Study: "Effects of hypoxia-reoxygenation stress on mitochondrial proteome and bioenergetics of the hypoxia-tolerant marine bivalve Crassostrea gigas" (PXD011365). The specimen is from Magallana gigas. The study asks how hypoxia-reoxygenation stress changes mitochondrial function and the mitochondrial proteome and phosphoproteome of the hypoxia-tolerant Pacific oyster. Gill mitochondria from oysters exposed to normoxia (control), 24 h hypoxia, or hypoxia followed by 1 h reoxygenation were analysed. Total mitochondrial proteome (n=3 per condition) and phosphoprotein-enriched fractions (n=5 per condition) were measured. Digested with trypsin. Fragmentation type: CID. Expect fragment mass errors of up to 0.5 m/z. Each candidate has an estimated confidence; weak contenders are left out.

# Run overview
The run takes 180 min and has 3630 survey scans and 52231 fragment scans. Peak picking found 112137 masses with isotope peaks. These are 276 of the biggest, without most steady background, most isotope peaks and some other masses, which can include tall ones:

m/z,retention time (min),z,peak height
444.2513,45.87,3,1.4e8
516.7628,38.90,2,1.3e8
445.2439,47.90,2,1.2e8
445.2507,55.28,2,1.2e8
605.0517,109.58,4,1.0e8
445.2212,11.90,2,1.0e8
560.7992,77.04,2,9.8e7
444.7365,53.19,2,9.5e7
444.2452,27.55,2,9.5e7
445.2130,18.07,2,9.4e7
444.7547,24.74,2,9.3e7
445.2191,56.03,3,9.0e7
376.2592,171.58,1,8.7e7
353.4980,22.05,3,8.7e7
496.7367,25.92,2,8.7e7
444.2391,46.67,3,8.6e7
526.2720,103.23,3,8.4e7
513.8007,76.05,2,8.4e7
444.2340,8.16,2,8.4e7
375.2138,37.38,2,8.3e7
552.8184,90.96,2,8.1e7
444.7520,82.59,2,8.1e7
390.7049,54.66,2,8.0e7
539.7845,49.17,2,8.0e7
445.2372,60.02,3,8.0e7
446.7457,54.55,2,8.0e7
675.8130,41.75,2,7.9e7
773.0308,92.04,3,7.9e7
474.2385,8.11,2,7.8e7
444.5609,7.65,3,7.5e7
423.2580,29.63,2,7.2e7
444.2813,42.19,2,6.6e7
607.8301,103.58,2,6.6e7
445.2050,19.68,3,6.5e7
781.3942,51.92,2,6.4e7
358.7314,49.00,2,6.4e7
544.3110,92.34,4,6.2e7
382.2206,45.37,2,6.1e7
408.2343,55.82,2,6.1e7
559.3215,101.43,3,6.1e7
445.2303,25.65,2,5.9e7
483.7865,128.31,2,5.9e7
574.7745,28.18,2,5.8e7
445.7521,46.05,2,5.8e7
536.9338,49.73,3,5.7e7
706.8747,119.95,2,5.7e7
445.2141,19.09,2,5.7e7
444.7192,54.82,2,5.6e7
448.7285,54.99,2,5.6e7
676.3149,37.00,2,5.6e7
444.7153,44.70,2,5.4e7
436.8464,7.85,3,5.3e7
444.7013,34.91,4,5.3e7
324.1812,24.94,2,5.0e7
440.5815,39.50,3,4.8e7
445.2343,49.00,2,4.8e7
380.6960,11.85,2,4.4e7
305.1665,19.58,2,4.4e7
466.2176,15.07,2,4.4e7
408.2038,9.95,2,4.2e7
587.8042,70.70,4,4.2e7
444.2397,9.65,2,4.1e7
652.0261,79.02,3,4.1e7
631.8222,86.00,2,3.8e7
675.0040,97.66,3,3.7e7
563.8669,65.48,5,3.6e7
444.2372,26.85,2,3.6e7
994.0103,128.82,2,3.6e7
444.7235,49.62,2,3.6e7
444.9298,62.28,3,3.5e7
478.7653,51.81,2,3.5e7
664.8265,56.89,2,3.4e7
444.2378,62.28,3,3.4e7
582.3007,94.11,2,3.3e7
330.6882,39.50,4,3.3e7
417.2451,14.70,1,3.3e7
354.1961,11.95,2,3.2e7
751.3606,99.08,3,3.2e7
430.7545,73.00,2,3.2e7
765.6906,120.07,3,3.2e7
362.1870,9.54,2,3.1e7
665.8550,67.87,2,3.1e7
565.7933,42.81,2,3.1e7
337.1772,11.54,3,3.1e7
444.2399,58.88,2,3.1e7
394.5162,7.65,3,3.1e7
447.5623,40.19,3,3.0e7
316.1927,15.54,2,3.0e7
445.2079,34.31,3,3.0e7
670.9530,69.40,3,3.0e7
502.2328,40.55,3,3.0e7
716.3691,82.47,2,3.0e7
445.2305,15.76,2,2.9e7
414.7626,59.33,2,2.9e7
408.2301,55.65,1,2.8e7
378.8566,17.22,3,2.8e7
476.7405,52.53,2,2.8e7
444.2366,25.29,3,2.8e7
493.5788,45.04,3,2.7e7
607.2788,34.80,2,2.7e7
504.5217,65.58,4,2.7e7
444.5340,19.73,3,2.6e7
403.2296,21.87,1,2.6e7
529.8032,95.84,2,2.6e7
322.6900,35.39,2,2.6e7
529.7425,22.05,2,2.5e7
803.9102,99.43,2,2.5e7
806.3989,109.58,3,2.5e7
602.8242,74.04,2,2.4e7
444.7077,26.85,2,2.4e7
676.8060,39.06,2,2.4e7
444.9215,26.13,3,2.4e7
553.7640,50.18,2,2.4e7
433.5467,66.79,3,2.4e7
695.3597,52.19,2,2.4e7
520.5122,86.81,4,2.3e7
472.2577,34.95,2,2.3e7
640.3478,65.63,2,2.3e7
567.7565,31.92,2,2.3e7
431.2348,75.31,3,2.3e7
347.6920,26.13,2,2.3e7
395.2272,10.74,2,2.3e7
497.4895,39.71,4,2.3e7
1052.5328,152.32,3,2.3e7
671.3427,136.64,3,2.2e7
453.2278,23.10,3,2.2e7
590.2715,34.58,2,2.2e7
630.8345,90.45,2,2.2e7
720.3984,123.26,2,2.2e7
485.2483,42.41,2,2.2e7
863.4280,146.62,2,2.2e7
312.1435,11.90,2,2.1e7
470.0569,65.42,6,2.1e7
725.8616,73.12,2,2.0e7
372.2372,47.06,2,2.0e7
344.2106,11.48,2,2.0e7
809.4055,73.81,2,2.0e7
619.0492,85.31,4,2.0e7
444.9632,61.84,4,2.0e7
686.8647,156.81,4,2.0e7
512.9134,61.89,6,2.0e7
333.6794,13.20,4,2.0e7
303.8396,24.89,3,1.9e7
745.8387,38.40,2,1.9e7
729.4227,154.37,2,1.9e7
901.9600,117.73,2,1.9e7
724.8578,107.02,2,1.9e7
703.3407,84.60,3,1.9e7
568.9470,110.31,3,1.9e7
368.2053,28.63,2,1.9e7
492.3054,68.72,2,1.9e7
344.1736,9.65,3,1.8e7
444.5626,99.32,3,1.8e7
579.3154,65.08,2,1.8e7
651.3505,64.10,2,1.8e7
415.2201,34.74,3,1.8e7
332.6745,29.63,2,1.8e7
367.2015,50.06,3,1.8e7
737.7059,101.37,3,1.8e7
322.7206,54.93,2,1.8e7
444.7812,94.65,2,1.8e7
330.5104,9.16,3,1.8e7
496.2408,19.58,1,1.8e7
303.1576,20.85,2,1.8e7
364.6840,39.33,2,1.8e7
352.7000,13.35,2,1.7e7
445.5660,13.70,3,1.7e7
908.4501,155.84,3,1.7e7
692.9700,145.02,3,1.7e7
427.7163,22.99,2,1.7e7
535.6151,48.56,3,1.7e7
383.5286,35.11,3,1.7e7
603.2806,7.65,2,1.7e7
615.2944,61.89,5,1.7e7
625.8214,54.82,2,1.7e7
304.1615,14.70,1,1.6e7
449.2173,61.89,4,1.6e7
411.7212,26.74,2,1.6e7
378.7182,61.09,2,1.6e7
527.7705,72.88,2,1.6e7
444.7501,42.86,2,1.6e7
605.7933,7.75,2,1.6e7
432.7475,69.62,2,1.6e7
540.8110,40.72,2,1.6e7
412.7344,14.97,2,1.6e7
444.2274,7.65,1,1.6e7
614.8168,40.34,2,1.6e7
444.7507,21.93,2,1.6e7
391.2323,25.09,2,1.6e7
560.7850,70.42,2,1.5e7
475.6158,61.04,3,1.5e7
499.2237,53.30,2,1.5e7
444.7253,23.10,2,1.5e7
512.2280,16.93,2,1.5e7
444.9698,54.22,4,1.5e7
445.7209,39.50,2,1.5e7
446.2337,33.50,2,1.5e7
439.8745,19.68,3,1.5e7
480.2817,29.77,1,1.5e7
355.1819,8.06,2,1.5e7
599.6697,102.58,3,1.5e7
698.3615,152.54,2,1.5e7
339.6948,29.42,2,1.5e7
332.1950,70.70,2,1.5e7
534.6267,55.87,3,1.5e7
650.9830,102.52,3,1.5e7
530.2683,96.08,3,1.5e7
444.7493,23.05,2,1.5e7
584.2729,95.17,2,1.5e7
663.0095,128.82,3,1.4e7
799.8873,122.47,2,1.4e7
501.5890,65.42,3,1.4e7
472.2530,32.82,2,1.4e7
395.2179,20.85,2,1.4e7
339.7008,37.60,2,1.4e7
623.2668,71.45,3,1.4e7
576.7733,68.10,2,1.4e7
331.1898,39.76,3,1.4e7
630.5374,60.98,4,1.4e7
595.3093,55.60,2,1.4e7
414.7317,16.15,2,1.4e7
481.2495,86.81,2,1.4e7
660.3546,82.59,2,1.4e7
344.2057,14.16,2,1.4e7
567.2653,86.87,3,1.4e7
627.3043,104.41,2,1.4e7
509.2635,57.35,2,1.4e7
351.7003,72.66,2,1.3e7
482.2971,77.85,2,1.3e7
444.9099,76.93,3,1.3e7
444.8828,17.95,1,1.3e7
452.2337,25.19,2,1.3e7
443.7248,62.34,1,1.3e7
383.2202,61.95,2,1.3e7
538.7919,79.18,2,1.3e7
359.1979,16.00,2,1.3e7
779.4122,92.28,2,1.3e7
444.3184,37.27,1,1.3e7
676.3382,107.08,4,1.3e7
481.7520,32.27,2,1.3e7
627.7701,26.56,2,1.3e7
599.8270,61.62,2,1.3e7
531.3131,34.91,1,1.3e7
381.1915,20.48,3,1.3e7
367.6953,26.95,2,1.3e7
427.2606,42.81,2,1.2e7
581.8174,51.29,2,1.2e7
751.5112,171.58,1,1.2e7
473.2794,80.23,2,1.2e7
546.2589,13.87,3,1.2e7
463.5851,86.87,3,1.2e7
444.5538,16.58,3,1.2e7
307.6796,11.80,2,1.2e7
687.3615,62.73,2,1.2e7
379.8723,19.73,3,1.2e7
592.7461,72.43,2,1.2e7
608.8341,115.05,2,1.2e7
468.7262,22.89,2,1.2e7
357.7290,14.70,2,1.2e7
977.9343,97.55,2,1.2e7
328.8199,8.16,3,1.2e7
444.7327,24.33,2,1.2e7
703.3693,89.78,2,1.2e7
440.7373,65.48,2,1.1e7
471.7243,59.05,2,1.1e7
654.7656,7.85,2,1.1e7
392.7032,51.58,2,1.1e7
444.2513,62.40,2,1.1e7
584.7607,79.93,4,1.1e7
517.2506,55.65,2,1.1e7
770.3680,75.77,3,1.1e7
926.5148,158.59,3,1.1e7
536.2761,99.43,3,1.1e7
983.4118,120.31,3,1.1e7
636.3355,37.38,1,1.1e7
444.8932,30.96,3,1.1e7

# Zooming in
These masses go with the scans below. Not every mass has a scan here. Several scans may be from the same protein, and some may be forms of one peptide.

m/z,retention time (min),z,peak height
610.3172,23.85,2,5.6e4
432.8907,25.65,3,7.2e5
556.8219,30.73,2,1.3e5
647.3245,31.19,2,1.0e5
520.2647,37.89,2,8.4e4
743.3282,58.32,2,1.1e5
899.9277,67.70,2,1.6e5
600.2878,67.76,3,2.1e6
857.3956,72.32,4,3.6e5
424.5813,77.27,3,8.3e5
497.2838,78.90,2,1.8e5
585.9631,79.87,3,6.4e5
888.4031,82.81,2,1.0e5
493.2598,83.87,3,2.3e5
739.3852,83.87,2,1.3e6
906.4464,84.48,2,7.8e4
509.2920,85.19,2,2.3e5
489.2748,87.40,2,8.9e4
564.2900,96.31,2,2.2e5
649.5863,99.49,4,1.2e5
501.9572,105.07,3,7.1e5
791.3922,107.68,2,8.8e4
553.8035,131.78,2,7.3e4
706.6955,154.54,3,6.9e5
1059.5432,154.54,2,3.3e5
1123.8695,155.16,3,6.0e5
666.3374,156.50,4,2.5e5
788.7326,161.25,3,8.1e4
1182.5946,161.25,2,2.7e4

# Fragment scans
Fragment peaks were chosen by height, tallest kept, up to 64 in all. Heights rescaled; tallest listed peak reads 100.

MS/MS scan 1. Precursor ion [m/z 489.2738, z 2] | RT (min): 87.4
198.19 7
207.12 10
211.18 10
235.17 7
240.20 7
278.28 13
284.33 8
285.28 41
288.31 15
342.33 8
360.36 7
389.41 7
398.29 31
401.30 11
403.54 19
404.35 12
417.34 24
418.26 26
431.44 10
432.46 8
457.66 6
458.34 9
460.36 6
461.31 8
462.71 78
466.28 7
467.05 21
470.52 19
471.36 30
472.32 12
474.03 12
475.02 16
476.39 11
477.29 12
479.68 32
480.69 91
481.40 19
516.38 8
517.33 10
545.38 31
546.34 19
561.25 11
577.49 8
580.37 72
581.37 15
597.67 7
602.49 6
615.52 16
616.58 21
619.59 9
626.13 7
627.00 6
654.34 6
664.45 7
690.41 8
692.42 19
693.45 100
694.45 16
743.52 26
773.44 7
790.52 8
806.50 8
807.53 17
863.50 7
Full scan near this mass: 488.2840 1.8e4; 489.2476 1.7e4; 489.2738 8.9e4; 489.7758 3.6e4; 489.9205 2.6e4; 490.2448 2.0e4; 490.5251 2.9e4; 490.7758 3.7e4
Putative peptide: unassigned

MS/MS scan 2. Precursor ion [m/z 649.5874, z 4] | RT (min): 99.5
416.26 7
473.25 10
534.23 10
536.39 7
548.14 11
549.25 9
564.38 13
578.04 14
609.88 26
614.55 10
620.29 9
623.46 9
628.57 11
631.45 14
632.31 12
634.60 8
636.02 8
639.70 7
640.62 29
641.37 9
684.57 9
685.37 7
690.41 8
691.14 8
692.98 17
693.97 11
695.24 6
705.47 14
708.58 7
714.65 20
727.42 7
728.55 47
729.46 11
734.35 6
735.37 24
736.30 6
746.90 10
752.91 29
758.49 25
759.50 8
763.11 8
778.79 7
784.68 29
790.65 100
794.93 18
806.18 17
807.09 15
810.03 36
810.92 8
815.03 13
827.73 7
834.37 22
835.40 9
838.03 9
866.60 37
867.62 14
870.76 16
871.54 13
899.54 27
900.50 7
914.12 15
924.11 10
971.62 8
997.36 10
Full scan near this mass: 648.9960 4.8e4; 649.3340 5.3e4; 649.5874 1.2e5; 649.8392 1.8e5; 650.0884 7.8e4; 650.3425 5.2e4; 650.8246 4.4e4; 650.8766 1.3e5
Putative peptide: LLLDAGADPTLENVN[+0.9840]GHKPIDYTK, 70%; or LLLDAGADPTLEN[+0.9840]VNGHKPIDYTK, 25%
Protein: Caseinolytic peptidase B-like protein (A0A8W8KT93, Magallana gigas)
Fragment assignments (best match):
ion	m/z
y22+++	790.65
b17++ or b9	866.60
y13++	758.49
y16++	914.12
y14++	815.03
y17++	971.62

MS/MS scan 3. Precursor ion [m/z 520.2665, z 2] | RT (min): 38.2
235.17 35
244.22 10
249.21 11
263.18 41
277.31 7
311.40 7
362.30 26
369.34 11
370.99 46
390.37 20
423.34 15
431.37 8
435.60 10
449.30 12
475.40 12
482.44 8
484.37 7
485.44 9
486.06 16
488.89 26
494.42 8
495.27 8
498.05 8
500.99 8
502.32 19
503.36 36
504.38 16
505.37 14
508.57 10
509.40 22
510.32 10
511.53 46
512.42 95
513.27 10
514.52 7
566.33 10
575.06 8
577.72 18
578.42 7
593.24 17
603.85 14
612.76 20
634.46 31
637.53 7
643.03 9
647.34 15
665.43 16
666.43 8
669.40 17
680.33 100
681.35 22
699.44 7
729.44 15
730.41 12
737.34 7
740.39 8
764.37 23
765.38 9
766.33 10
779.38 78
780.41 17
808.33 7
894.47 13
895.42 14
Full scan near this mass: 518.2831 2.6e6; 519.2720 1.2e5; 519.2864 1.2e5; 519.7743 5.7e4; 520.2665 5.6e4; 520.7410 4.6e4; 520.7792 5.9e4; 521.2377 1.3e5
Putative peptide: no confident match

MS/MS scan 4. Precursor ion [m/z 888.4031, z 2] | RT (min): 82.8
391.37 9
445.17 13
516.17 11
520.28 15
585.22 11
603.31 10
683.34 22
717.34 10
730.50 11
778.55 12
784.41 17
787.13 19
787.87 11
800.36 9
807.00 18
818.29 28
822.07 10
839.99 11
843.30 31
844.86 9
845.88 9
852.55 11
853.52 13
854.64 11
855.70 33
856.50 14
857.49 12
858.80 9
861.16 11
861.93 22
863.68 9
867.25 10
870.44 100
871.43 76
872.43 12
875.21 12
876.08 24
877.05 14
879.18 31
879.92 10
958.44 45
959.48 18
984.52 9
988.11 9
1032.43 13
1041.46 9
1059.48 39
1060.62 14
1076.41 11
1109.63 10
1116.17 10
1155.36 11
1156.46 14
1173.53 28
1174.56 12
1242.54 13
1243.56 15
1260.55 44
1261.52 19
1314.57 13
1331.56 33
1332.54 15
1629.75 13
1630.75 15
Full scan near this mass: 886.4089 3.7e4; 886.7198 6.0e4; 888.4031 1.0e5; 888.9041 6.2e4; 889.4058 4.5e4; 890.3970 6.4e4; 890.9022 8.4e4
Putative peptide: DSLEASNTSSTYEMLK, 99%
Protein: Arylformamidase (A0A8W8JWM8, Magallana gigas)
Fragment assignments:
ion	m/z
y7	871.43
y8	958.44
y11	1260.55
y9	1059.48
y12	1331.56
prec-H2O++	879.18
b8	818.29
y10	1173.53
y5	683.34
y11 M+1	1261.52
y8 M+1	959.48
y6	784.41
y11-NH3	1243.56
y4	520.28
b15 M+1	1630.75
y12 M+1	1332.54
y9 M+1	1060.62
y11-H2O	1242.54
b4	445.17
b15	1629.75
y12-NH3	1314.57
y10 M+1	1174.56
y7 M+1	872.43
b5	516.17
b6-H2O	585.22
b11-NH3	1076.41
b7	717.34
b6	603.31
b8-H2O	800.36
y9-H2O	1041.46
y3	391.37

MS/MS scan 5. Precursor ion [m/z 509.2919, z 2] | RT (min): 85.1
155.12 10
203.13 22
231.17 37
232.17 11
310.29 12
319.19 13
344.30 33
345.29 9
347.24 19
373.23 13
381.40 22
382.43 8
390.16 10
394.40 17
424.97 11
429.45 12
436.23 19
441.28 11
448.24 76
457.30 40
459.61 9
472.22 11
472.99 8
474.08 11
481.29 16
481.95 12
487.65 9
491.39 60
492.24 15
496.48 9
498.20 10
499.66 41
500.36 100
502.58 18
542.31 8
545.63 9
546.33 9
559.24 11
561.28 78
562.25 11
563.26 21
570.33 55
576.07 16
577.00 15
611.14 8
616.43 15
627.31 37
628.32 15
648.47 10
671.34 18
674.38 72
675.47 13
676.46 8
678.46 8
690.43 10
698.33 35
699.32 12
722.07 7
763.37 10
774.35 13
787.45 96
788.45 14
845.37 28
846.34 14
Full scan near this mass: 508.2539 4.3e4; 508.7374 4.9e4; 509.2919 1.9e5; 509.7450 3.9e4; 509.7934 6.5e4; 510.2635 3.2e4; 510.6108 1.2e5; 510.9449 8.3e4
Putative peptide: VMLLLTDGR, 99%
Protein: Fibropellin-3 (CGI_10027000, K1RQ18, Magallana gigas)
Fragment assignments:
ion	m/z
prec-H2O++	500.36
y7	787.45
y5	561.28
y4	448.24
y6	674.38
b5	570.33
b4	457.30
b2	231.17
b3	344.30
a2	203.13
y3	347.24
b6	671.34
y7++	394.40
y7 M+1	788.45
y6 M+1	675.47
y2	232.17
y5 M+1	562.25
a5	542.31

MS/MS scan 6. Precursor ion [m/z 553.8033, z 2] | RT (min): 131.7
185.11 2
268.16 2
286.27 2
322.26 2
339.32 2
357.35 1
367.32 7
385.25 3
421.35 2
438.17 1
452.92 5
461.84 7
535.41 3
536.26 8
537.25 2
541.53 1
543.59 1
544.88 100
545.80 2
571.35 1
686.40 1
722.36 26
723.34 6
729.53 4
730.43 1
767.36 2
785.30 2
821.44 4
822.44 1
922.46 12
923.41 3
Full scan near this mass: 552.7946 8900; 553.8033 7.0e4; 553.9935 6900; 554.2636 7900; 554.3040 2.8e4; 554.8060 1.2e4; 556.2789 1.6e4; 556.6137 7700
Putative peptide: LATVWN[+0.9840]VFR, 99%
Protein: Arylesterase (A0A8W8JPQ7, Magallana gigas)
Fragment assignments:
ion	m/z
prec-H2O++	544.88
y5	722.36
y7	922.46
y4	536.26
y7++	461.84
b4-H2O	367.32
y5 M+1	723.34
y7-H2O++	452.92
y6	821.44
b4	385.25
y7 M+1	923.41
y2	322.26
b3-H2O	268.16
b2	185.11
y4 M+1	537.25
b5	571.35
y6 M+1	822.44
b6	686.40

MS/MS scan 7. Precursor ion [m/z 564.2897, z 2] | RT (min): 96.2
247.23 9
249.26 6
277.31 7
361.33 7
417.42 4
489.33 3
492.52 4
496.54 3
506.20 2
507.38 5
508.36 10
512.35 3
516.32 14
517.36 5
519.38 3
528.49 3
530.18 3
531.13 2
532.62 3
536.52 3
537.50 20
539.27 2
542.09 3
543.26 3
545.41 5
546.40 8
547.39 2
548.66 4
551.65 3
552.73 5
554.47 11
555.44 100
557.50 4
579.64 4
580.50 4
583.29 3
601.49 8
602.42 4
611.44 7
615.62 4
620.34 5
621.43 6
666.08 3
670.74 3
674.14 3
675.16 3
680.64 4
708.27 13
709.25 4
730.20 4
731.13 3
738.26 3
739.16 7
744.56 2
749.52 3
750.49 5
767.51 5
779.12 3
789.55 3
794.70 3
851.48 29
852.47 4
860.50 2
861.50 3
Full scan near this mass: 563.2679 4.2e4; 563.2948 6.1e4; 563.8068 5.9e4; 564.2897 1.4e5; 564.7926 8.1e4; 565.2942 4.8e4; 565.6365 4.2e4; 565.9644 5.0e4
Putative peptide: LYTELFGER, 99%
Protein: Novel STAND NTPase 3 domain-containing protein (A0A8W8NMA8, Magallana gigas)
Fragment assignments:
ion	m/z
prec-H2O++	555.44
y7	851.48
y4	508.36
y3	361.33
b2	277.31
a2	249.26
y5	621.43
b5	620.34
b4	507.38
y6	750.49
b6	767.51
y7 M+1	852.47
b4-H2O	489.33
b6-H2O	749.52

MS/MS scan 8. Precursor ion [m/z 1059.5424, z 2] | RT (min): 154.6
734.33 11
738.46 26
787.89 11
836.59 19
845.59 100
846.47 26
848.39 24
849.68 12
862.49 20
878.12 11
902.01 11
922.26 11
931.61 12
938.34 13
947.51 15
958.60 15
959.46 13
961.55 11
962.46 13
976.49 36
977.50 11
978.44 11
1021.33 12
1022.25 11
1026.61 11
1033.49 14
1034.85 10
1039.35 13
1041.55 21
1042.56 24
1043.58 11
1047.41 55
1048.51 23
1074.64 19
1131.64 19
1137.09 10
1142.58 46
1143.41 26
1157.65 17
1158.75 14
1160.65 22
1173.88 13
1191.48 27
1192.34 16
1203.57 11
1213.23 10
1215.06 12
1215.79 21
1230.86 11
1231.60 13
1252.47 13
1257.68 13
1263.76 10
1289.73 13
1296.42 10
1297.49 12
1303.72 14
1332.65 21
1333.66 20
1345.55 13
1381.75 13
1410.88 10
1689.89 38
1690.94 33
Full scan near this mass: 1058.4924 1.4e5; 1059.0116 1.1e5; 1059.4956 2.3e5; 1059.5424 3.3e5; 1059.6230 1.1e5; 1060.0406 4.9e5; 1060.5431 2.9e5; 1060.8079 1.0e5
Putative peptide: SDLIPLFTALAQDEQDSVR, 90%
Protein: Serine/threonine-protein phosphatase 2A 65 kDa regulatory subunit A alpha isoform (CGI_10021188, K1S6V7, Magallana gigas)
Fragment assignments:
ion	m/z
y15++	845.59
y9	1047.41
b11	1142.58
y15	1689.89
y8	976.49
y15 M+1	1690.94
b11 M+1	1143.41
y7	848.39
y9 M+1	1048.51
y10	1160.65
y12	1332.65
y12 M+1	1333.66
b9 or y17++	958.60
y11	1231.60
y8 M+1	977.50
y16++	902.01

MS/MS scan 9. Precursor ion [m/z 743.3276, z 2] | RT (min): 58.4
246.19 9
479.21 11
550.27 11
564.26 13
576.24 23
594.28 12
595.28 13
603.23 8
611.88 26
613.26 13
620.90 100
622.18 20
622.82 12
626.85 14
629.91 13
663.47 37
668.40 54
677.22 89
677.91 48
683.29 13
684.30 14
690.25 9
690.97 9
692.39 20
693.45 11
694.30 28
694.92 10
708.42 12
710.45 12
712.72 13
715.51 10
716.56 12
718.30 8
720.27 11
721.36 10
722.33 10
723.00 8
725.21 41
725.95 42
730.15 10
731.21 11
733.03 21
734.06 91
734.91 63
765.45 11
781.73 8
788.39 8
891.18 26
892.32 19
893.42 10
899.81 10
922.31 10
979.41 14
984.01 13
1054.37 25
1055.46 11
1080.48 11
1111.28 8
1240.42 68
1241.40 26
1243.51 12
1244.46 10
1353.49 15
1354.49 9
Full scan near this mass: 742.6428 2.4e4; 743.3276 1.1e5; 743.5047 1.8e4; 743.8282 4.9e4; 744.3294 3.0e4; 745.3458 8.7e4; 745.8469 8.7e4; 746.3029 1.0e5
Putative peptide: TPVHEPDDYGELN, 99%
Protein: EB domain-containing protein (A0A8W8M3H8, Magallana gigas)
Fragment assignments:
ion	m/z
b11++	620.90
prec-H2O++	734.06
b12++	677.22
b11	1240.42
b8	891.18
b11 M+1	1241.40
b9	1054.37
b8 M+1	892.32
b12	1353.49
b5	564.26
y5	595.28
b9 M+1	1055.46
y8	922.31
y2	246.19
b12 M+1	1354.49
b10	1111.28

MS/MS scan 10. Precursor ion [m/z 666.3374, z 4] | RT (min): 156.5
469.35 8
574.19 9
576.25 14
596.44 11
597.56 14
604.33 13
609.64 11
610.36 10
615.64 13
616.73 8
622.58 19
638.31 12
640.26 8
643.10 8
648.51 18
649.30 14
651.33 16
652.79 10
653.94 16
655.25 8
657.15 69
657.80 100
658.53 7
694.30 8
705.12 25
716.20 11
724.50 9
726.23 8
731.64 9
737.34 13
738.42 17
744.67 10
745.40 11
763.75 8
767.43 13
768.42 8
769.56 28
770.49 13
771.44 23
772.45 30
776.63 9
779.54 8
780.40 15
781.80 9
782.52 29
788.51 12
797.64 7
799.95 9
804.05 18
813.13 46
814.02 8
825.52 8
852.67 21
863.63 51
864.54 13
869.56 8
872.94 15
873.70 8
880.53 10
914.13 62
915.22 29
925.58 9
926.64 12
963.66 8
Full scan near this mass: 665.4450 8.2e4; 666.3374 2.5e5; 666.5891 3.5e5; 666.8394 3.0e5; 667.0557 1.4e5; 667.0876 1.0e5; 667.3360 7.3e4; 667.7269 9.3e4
Putative peptide: MKDAGAYVTTSESMLLALVGGASHPR, 90%
Protein: Isochorismatase domain-containing protein 2, mitochondrial (CGI_10003157, K1PJT0, Magallana gigas)
Fragment assignments:
ion	m/z
y18++	914.13
y17++	863.63
y16++	813.13
y15++	769.56
y14++	705.12
y8	780.40
b7	737.34
b6	574.19
y19++	963.66
b9++	469.35

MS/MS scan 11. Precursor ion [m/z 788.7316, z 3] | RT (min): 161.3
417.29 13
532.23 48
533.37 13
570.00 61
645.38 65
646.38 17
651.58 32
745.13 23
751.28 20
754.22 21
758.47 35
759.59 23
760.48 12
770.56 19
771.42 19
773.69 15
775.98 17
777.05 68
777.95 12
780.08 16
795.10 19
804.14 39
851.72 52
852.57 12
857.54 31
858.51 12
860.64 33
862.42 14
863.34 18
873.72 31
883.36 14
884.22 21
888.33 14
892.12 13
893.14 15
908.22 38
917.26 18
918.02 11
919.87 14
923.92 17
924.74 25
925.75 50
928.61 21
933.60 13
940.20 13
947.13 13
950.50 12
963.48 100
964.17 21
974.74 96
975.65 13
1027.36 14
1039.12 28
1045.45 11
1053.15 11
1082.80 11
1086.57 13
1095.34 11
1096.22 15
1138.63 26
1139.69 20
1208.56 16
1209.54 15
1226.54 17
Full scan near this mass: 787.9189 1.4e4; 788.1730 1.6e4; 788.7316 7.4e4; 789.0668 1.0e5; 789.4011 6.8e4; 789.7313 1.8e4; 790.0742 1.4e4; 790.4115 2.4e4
Putative peptide: [+42.0106]-ASSETTDESLYPIAVLIDELR, 99%
Protein: Serine/threonine-protein phosphatase 2A 65 kDa regulatory subunit A alpha isoform (CGI_10021188, K1S6V7, Magallana gigas)
Fragment assignments:
ion	m/z
y17++ or b18++	974.74
y5	645.38
y10++	570.00
b16-H2O++	851.72
y4 or b10++	532.23
b15++	804.14
b17-H2O++	908.22
y6	758.47
b16++	860.64
y11++	651.58
y7	857.54
y15++	873.72
b19++ or y18++	1039.12
y10	1138.63
y8	928.61
y10 M+1	1139.69
b17++	917.26
b8	863.34
y16++	923.92
y5 M+1	646.38
b11	1226.54
b11-H2O	1208.56
b11-H2O M+1	1209.54
b20-H2O++	1086.57
y3	417.29
b9	950.50
y7 M+1	858.51
b10-H2O	1045.45
y19++	1082.80

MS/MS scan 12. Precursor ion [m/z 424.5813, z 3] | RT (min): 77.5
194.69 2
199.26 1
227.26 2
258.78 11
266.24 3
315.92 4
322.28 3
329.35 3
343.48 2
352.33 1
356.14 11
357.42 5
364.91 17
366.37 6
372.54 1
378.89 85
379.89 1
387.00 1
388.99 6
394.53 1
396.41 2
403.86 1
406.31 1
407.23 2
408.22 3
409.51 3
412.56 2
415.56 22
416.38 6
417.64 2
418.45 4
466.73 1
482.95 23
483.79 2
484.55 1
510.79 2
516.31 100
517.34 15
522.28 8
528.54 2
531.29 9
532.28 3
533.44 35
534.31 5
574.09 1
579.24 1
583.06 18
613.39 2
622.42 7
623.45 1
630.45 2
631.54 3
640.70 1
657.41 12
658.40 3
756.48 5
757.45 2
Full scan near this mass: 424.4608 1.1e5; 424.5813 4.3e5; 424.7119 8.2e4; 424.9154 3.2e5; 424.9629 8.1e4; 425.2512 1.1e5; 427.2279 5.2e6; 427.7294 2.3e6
Putative peptide: no reliable match

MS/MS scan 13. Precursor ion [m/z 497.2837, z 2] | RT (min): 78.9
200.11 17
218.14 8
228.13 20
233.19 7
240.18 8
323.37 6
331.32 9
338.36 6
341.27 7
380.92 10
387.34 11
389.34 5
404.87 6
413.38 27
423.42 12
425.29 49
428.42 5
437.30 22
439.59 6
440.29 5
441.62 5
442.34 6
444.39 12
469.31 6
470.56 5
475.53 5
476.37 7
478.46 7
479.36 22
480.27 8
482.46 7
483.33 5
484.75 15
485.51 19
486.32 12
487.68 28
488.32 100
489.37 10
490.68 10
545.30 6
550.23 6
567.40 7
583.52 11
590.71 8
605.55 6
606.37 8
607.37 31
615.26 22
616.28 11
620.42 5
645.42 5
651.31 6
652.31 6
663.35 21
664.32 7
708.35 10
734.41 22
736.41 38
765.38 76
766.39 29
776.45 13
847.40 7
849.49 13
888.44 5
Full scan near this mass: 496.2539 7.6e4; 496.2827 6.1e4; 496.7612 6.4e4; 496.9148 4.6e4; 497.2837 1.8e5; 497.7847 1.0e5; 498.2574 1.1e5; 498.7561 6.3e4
Putative peptide: GSLEYLIAK, 99%
Protein: Uncharacterized protein (A0A8W8I9V4, Magallana gigas)
Fragment assignments:
ion	m/z
prec-H2O++	488.32
y7++	425.29
y6	736.41
y5	607.37
b6	663.35
y2-H2O	200.11
b7	776.45
y7	849.49
y4	444.39
b4	387.34
y3	331.32
b3-H2O	240.18
y2	218.14
b6 M+1	664.32
b8	847.40
b5	550.23
b6-H2O	645.42

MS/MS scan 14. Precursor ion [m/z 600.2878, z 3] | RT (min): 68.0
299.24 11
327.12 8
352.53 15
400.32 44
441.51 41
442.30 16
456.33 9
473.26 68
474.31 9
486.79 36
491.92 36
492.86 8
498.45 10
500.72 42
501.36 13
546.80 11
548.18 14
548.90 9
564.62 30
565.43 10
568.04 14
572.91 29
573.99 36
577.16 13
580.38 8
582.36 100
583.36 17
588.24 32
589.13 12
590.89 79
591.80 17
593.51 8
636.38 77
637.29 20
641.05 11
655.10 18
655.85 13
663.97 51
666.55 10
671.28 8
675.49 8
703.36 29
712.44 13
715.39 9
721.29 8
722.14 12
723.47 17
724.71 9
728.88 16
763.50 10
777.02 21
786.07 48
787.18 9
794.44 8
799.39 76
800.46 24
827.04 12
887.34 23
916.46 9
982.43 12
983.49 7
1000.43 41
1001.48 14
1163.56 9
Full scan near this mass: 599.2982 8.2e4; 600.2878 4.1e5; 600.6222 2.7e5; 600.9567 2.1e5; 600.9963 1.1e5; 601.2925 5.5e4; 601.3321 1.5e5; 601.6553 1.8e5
Putative peptide: DLENKDDGLYYPQTK, 99%
Protein: Uncharacterized protein (A0A8W8ML63, Magallana gigas)
Fragment assignments:
ion	m/z
b10++	582.36
y5	636.38
y6	799.39
y4	473.26
b11++	663.97
y13++	786.07
y6++	400.32
b9++	500.72
b9	1000.43
b9-H2O++	491.92
b12-H2O++	703.36
y6 M+1	800.46
b8	887.34
y5 M+1	637.29
b9 M+1	1001.48
b12++ or y12-H2O++	712.44
b14++	827.04
b9-H2O	982.43
y4 M+1	474.31
b6	715.39
b10	1163.56
y12++	721.29
b9-H2O M+1	983.49

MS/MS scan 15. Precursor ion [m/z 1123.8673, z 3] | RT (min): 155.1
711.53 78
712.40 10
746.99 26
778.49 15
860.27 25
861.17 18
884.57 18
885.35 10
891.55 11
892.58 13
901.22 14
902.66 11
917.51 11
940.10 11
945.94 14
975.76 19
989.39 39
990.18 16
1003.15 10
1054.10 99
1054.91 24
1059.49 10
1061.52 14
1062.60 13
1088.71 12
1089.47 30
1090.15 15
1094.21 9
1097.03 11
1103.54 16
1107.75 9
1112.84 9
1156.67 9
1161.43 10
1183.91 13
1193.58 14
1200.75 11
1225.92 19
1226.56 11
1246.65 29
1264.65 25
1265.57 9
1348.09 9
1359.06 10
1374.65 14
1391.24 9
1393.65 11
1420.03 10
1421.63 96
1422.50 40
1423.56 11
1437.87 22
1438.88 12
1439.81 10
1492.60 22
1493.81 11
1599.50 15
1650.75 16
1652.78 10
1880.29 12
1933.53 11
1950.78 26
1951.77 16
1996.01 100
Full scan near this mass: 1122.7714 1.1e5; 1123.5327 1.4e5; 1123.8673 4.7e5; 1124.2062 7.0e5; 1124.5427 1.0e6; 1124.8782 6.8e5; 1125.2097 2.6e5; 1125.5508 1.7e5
Putative peptide: TTTNDELEDMLESGNPAIFTQ[+0.9840]GIIMETQAAK, 60%; or TTTNDELEDMLESGNPAIFTQGIIMETQAAK as its M+1 isotope, 5%
Protein: t-SNARE coiled-coil homology domain-containing protein (A0A8W8JYH1, Magallana gigas), if the peptide is right
Fragment assignments (best match):
ion	m/z
y20++	1054.10
y13-NH3	1421.63
y13-NH3 M+1	1422.50
y19++	989.39
b15	1650.75
y7	778.49
y10	1061.52
y18++	945.94
b12-H2O	1374.65
b22++	1183.91
y17++	917.51
y8	891.55

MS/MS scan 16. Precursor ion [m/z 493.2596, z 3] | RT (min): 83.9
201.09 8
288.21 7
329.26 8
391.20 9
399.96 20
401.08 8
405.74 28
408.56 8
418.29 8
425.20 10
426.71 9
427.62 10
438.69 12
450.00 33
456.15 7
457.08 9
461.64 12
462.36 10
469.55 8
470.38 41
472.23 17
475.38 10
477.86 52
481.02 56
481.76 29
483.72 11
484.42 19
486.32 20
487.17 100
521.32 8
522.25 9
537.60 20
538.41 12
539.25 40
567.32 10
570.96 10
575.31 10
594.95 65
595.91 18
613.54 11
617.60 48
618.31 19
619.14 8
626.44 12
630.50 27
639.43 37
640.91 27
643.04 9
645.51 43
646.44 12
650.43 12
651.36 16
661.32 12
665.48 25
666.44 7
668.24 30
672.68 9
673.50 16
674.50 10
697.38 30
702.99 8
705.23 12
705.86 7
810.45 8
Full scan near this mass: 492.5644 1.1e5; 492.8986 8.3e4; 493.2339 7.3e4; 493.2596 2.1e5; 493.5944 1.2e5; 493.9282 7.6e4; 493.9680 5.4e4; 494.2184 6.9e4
Putative peptide: TVQPISALENSYR, 99%
Protein: Uncharacterized protein (A0A8W8ML63, Magallana gigas)
Fragment assignments:
ion	m/z
prec-H2O+++	487.17
y8++ or b9++	470.38
y4 or b5	539.25
y11++	639.43
y5	668.24
b7	697.38
b8++	405.74
b6	626.44
b11++	570.96
y3	425.20
y10++	575.31
y7++	426.71
y6++	391.20
b5-NH3 or y4-NH3	522.25
b2	201.09
b3	329.26
b8	810.45

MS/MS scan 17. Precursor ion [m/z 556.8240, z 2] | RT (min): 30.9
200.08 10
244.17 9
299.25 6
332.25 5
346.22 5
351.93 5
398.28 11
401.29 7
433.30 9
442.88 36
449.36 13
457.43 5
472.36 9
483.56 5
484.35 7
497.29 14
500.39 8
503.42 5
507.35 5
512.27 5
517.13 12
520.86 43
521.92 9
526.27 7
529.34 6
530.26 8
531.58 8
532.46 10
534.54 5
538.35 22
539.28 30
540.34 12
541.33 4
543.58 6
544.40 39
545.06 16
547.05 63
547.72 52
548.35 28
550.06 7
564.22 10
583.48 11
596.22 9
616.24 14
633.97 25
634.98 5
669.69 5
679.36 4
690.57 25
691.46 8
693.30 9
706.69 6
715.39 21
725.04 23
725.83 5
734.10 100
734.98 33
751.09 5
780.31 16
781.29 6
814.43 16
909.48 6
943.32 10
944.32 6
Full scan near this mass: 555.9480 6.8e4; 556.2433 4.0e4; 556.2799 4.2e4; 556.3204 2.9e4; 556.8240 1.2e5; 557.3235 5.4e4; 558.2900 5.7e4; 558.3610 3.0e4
Putative peptide: AGAVVVVNQAGK, 99%
Protein: Membrane progestin receptor beta (CGI_10006465, K1QQV7, Magallana gigas)
Fragment assignments:
ion	m/z
prec-H2O++	547.72
y7	715.39
y8	814.43
y6	616.24
b6	497.29
y5	517.13
b5	398.28
b3	200.08
b8-NH3	693.30
b7	596.22
b4	299.25
b10	909.48
y9++	457.43

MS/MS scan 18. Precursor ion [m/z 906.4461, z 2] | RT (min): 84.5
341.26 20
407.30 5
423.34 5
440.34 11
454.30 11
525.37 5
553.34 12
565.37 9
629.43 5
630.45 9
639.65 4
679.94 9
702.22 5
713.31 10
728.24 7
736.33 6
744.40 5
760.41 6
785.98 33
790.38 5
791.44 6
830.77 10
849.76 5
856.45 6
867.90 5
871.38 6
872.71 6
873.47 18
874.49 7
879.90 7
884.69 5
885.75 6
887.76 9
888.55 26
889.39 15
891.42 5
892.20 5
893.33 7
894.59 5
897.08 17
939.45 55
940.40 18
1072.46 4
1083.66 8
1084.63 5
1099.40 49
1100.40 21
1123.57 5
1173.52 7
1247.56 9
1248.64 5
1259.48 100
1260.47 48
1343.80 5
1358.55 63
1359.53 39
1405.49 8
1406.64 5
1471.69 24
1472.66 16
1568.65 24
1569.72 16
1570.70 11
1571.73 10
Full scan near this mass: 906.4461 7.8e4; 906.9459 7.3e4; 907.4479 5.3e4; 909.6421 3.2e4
Putative peptide: LQVVVC[+71.0371]C[+57.0215]PNYSAYPK, 75%
Protein: Arylformamidase (A0A8W8JWM8, Magallana gigas), if the peptide is right
Fragment assignments:
ion	m/z
y8	939.45
y9	1099.40
y13++	785.98
y12	1471.69
b13	1568.65
y9 M+1	1100.40
b3	341.26
y8 M+1	940.40
b7	873.47
b13 M+1	1569.72
y12 M+1	1472.66
y13	1570.70
b4	440.34
b6	713.31
y13 M+1	1571.73
y5	565.37
b10	1247.56
y6	728.24
b7 M+1	874.49
y12++	736.33
b7-NH3	856.45
y3	407.30
b10 M+1	1248.64
b4-NH3	423.34

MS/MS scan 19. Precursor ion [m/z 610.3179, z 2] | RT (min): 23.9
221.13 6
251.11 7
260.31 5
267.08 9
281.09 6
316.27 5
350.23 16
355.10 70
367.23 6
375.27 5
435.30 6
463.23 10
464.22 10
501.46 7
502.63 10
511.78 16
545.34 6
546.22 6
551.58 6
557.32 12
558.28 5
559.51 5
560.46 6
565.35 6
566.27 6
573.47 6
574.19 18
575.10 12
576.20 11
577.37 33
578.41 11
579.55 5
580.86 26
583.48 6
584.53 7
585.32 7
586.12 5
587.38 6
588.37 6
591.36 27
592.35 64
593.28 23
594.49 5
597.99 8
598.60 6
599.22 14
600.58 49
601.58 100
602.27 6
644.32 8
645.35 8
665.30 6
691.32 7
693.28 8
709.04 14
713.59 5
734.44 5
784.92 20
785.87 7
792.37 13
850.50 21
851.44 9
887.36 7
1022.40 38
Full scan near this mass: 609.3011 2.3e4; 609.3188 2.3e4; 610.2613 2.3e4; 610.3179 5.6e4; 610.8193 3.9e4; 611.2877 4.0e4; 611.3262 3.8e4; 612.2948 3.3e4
Putative peptide: unknown

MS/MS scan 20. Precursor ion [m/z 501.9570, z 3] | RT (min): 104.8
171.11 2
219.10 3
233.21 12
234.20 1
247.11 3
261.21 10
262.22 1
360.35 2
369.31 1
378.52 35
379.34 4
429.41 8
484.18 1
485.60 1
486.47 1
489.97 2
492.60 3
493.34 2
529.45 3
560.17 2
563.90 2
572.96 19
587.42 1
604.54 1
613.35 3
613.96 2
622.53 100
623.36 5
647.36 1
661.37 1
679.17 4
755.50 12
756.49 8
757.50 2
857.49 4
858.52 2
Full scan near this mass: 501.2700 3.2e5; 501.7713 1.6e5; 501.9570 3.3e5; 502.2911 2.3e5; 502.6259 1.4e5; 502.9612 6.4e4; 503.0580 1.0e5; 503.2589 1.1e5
Putative peptide: FLVSSLPSLYHIK, 99%
Protein: Thioredoxin domain-containing protein (A0A8W8I334, Magallana gigas)
Fragment assignments:
ion	m/z
y11++	622.53
y10++	572.96
a2	233.21
b2	261.21
y7++	429.41
y7	857.49
y9++	529.45
y11-H2O++	613.35
y7 M+1	858.52

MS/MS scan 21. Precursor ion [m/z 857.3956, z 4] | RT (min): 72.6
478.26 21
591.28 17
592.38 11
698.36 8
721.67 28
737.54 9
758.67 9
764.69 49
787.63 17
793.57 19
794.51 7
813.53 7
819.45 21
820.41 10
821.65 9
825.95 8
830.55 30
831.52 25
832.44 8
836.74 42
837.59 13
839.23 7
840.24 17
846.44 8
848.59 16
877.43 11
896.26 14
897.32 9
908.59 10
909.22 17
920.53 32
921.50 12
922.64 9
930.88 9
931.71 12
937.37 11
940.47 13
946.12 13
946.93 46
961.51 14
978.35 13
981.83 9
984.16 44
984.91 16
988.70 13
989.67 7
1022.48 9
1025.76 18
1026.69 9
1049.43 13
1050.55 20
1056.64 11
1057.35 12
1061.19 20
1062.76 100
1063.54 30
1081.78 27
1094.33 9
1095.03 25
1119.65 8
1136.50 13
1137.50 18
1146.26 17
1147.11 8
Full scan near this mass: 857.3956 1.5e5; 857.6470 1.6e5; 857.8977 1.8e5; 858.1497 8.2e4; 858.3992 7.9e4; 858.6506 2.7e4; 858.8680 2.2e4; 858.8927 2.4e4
Putative peptide: LQPRPPAEGVQKEDEDADGEESETDIIDDTK, 99%
Protein: Thioredoxin domain-containing protein (A0A8W8I334, Magallana gigas)
Fragment assignments:
ion	m/z
y29+++	1062.76
b21+++	764.69
b27+++	984.16
b23+++	836.74
y8	920.53
b20++	1081.78
y4	478.26
y7	819.45
y5	591.28
b21++	1146.26
b18++	988.70
y9	1049.43
y10	1136.50
y8 M+1	921.50
y7 M+1	820.41

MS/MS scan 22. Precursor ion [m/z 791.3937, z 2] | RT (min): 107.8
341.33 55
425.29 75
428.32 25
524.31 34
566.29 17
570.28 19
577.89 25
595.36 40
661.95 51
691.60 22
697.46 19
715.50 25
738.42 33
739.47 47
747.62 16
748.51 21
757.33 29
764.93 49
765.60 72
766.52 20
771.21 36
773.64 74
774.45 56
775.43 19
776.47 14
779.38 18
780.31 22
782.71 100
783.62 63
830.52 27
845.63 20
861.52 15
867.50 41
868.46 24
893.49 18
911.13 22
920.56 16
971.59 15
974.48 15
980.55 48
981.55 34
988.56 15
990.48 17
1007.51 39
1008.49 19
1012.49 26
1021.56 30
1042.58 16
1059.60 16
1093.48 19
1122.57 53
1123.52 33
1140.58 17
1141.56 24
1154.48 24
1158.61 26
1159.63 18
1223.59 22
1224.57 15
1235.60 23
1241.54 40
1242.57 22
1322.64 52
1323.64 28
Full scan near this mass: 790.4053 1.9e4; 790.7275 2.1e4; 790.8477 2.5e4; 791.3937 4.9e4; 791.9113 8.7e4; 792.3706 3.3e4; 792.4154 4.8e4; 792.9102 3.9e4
Putative peptide: EASGGSLLEFYSPPK, 99%
Protein: SH2B adapter protein 1 (A0A8W8KGT1, Magallana gigas)
Fragment assignments:
ion	m/z
prec-H2O++	782.71
y3	341.33
y8	980.55
y7	867.50
b12	1241.54
y8 M+1	981.55
y6	738.42
b8	715.50
y4	428.32
y7 M+1	868.46
b11	1154.48
y13++	691.60
b12-H2O	1223.59
b12 M+1	1242.57
y9	1093.48
b8-H2O	697.46
b12-H2O M+1	1224.57

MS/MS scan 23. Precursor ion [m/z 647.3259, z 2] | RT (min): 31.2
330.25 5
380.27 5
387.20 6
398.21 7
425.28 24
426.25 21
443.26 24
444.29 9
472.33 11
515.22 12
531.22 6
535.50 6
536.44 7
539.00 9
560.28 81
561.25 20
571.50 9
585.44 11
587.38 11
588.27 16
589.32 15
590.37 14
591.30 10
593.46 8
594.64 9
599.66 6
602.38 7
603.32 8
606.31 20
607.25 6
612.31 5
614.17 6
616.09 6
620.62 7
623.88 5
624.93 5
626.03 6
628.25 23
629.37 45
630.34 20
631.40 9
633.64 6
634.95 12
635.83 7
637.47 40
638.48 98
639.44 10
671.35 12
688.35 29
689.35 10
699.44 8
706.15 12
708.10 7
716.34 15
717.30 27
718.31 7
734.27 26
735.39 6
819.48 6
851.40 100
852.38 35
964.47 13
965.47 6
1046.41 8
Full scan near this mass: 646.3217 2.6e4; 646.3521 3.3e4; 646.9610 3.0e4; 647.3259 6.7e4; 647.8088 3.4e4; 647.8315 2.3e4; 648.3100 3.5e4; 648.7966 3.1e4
Putative peptide: GGNTLYQPSQTK, 99%
Protein: Uncharacterized protein (A0A8W8I9V4, Magallana gigas)
Fragment assignments:
ion	m/z
y7	851.40
prec-H2O++	638.48
y5	560.28
y7 M+1	852.38
y6	688.35
b7-NH3	717.30
b7	734.27
b5-H2O	425.28
b5	443.26
b6	606.31
y5 M+1	561.25
b6-H2O	588.27
b7-H2O	716.34
y8	964.47
y6-NH3	671.35
y6 M+1	689.35
b5 M+1	444.29
b10	1046.41
b7-NH3 M+1	718.31
b7 M+1	735.39
y8 M+1	965.47
b6 M+1	607.25
b4	330.25

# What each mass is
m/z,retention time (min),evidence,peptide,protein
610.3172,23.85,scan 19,no label,-
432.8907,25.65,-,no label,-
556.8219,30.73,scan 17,AGAVVVVNQAGK,Membrane progestin receptor beta (K1QQV7)
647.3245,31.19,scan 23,GGNTLYQPSQTK,Uncharacterized protein (A0A8W8I9V4)
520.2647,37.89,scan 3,no label,-
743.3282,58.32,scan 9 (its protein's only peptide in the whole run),TPVHEPDDYGELN,EB domain-containing protein (A0A8W8M3H8) (rests on one peptide)
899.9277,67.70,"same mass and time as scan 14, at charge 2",DLENKDDGLYYPQTK,Uncharacterized protein (A0A8W8ML63)
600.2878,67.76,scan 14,DLENKDDGLYYPQTK,Uncharacterized protein (A0A8W8ML63)
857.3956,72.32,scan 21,LQPRPPAEGVQKEDEDADGEESETDIIDDTK,Thioredoxin domain-containing protein (A0A8W8I334)
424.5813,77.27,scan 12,no label,-
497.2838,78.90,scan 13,GSLEYLIAK,Uncharacterized protein (A0A8W8I9V4)
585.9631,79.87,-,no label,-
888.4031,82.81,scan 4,DSLEASNTSSTYEMLK,Arylformamidase (A0A8W8JWM8)
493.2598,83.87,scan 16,TVQPISALENSYR,Uncharacterized protein (A0A8W8ML63)
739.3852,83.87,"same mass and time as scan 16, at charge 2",TVQPISALENSYR,Uncharacterized protein (A0A8W8ML63)
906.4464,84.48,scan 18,LQVVVC[+71.0371]C[+57.0215]PNYSAYPK (uncertain),"Arylformamidase (A0A8W8JWM8), if the peptide is right"
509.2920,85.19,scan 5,VMLLLTDGR,Fibropellin-3 (K1RQ18)
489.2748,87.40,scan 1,no label,-
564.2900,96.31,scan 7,LYTELFGER,Novel STAND NTPase 3 domain-containing protein (A0A8W8NMA8)
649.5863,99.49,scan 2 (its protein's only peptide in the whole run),LLLDAGADPTLENVN[+0.9840]GHKPIDYTK (site uncertain),Caseinolytic peptidase B-like protein (A0A8W8KT93) (rests on one peptide)
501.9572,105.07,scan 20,FLVSSLPSLYHIK,Thioredoxin domain-containing protein (A0A8W8I334)
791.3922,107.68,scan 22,EASGGSLLEFYSPPK,SH2B adapter protein 1 (A0A8W8KGT1)
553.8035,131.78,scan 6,LATVWN[+0.9840]VFR,Arylesterase (A0A8W8JPQ7)
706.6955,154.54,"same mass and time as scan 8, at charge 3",SDLIPLFTALAQDEQDSVR,Serine/threonine-protein phosphatase 2A 65 kDa regulatory subunit A alpha isoform (K1S6V7)
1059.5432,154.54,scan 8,SDLIPLFTALAQDEQDSVR,Serine/threonine-protein phosphatase 2A 65 kDa regulatory subunit A alpha isoform (K1S6V7)
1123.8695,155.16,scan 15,TTTNDELEDMLESGNPAIFTQ[+0.9840]GIIMETQAAK (uncertain),"t-SNARE coiled-coil homology domain-containing protein (A0A8W8JYH1), if the peptide is right"
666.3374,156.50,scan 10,MKDAGAYVTTSESMLLALVGGASHPR,"Isochorismatase domain-containing protein 2, mitochondrial (K1PJT0)"
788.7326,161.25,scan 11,[+42.0106]-ASSETTDESLYPIAVLIDELR,Serine/threonine-protein phosphatase 2A 65 kDa regulatory subunit A alpha isoform (K1S6V7)
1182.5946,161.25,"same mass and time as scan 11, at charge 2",[+42.0106]-ASSETTDESLYPIAVLIDELR,Serine/threonine-protein phosphatase 2A 65 kDa regulatory subunit A alpha isoform (K1S6V7)

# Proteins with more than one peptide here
- Scans 8 and 11: 2 peptides of Serine/threonine-protein phosphatase 2A 65 kDa regulatory subunit A alpha isoform (CGI_10021188, K1S6V7, Magallana gigas). These scans cover residues 2-22 and 204-222 of its 1039 residues.
- Scans 13 and 23: 2 peptides of Uncharacterized protein (A0A8W8I9V4, Magallana gigas). These scans cover residues 209-217 and 429-440 of its 575 residues.
- Scans 14 and 16: 2 peptides of Uncharacterized protein (A0A8W8ML63, Magallana gigas). These scans cover residues 25-39 and 79-91 of its 373 residues.
- Scans 20 and 21: 2 peptides of Thioredoxin domain-containing protein (A0A8W8I334, Magallana gigas). These scans cover residues 121-133 and 245-275 of its 294 residues.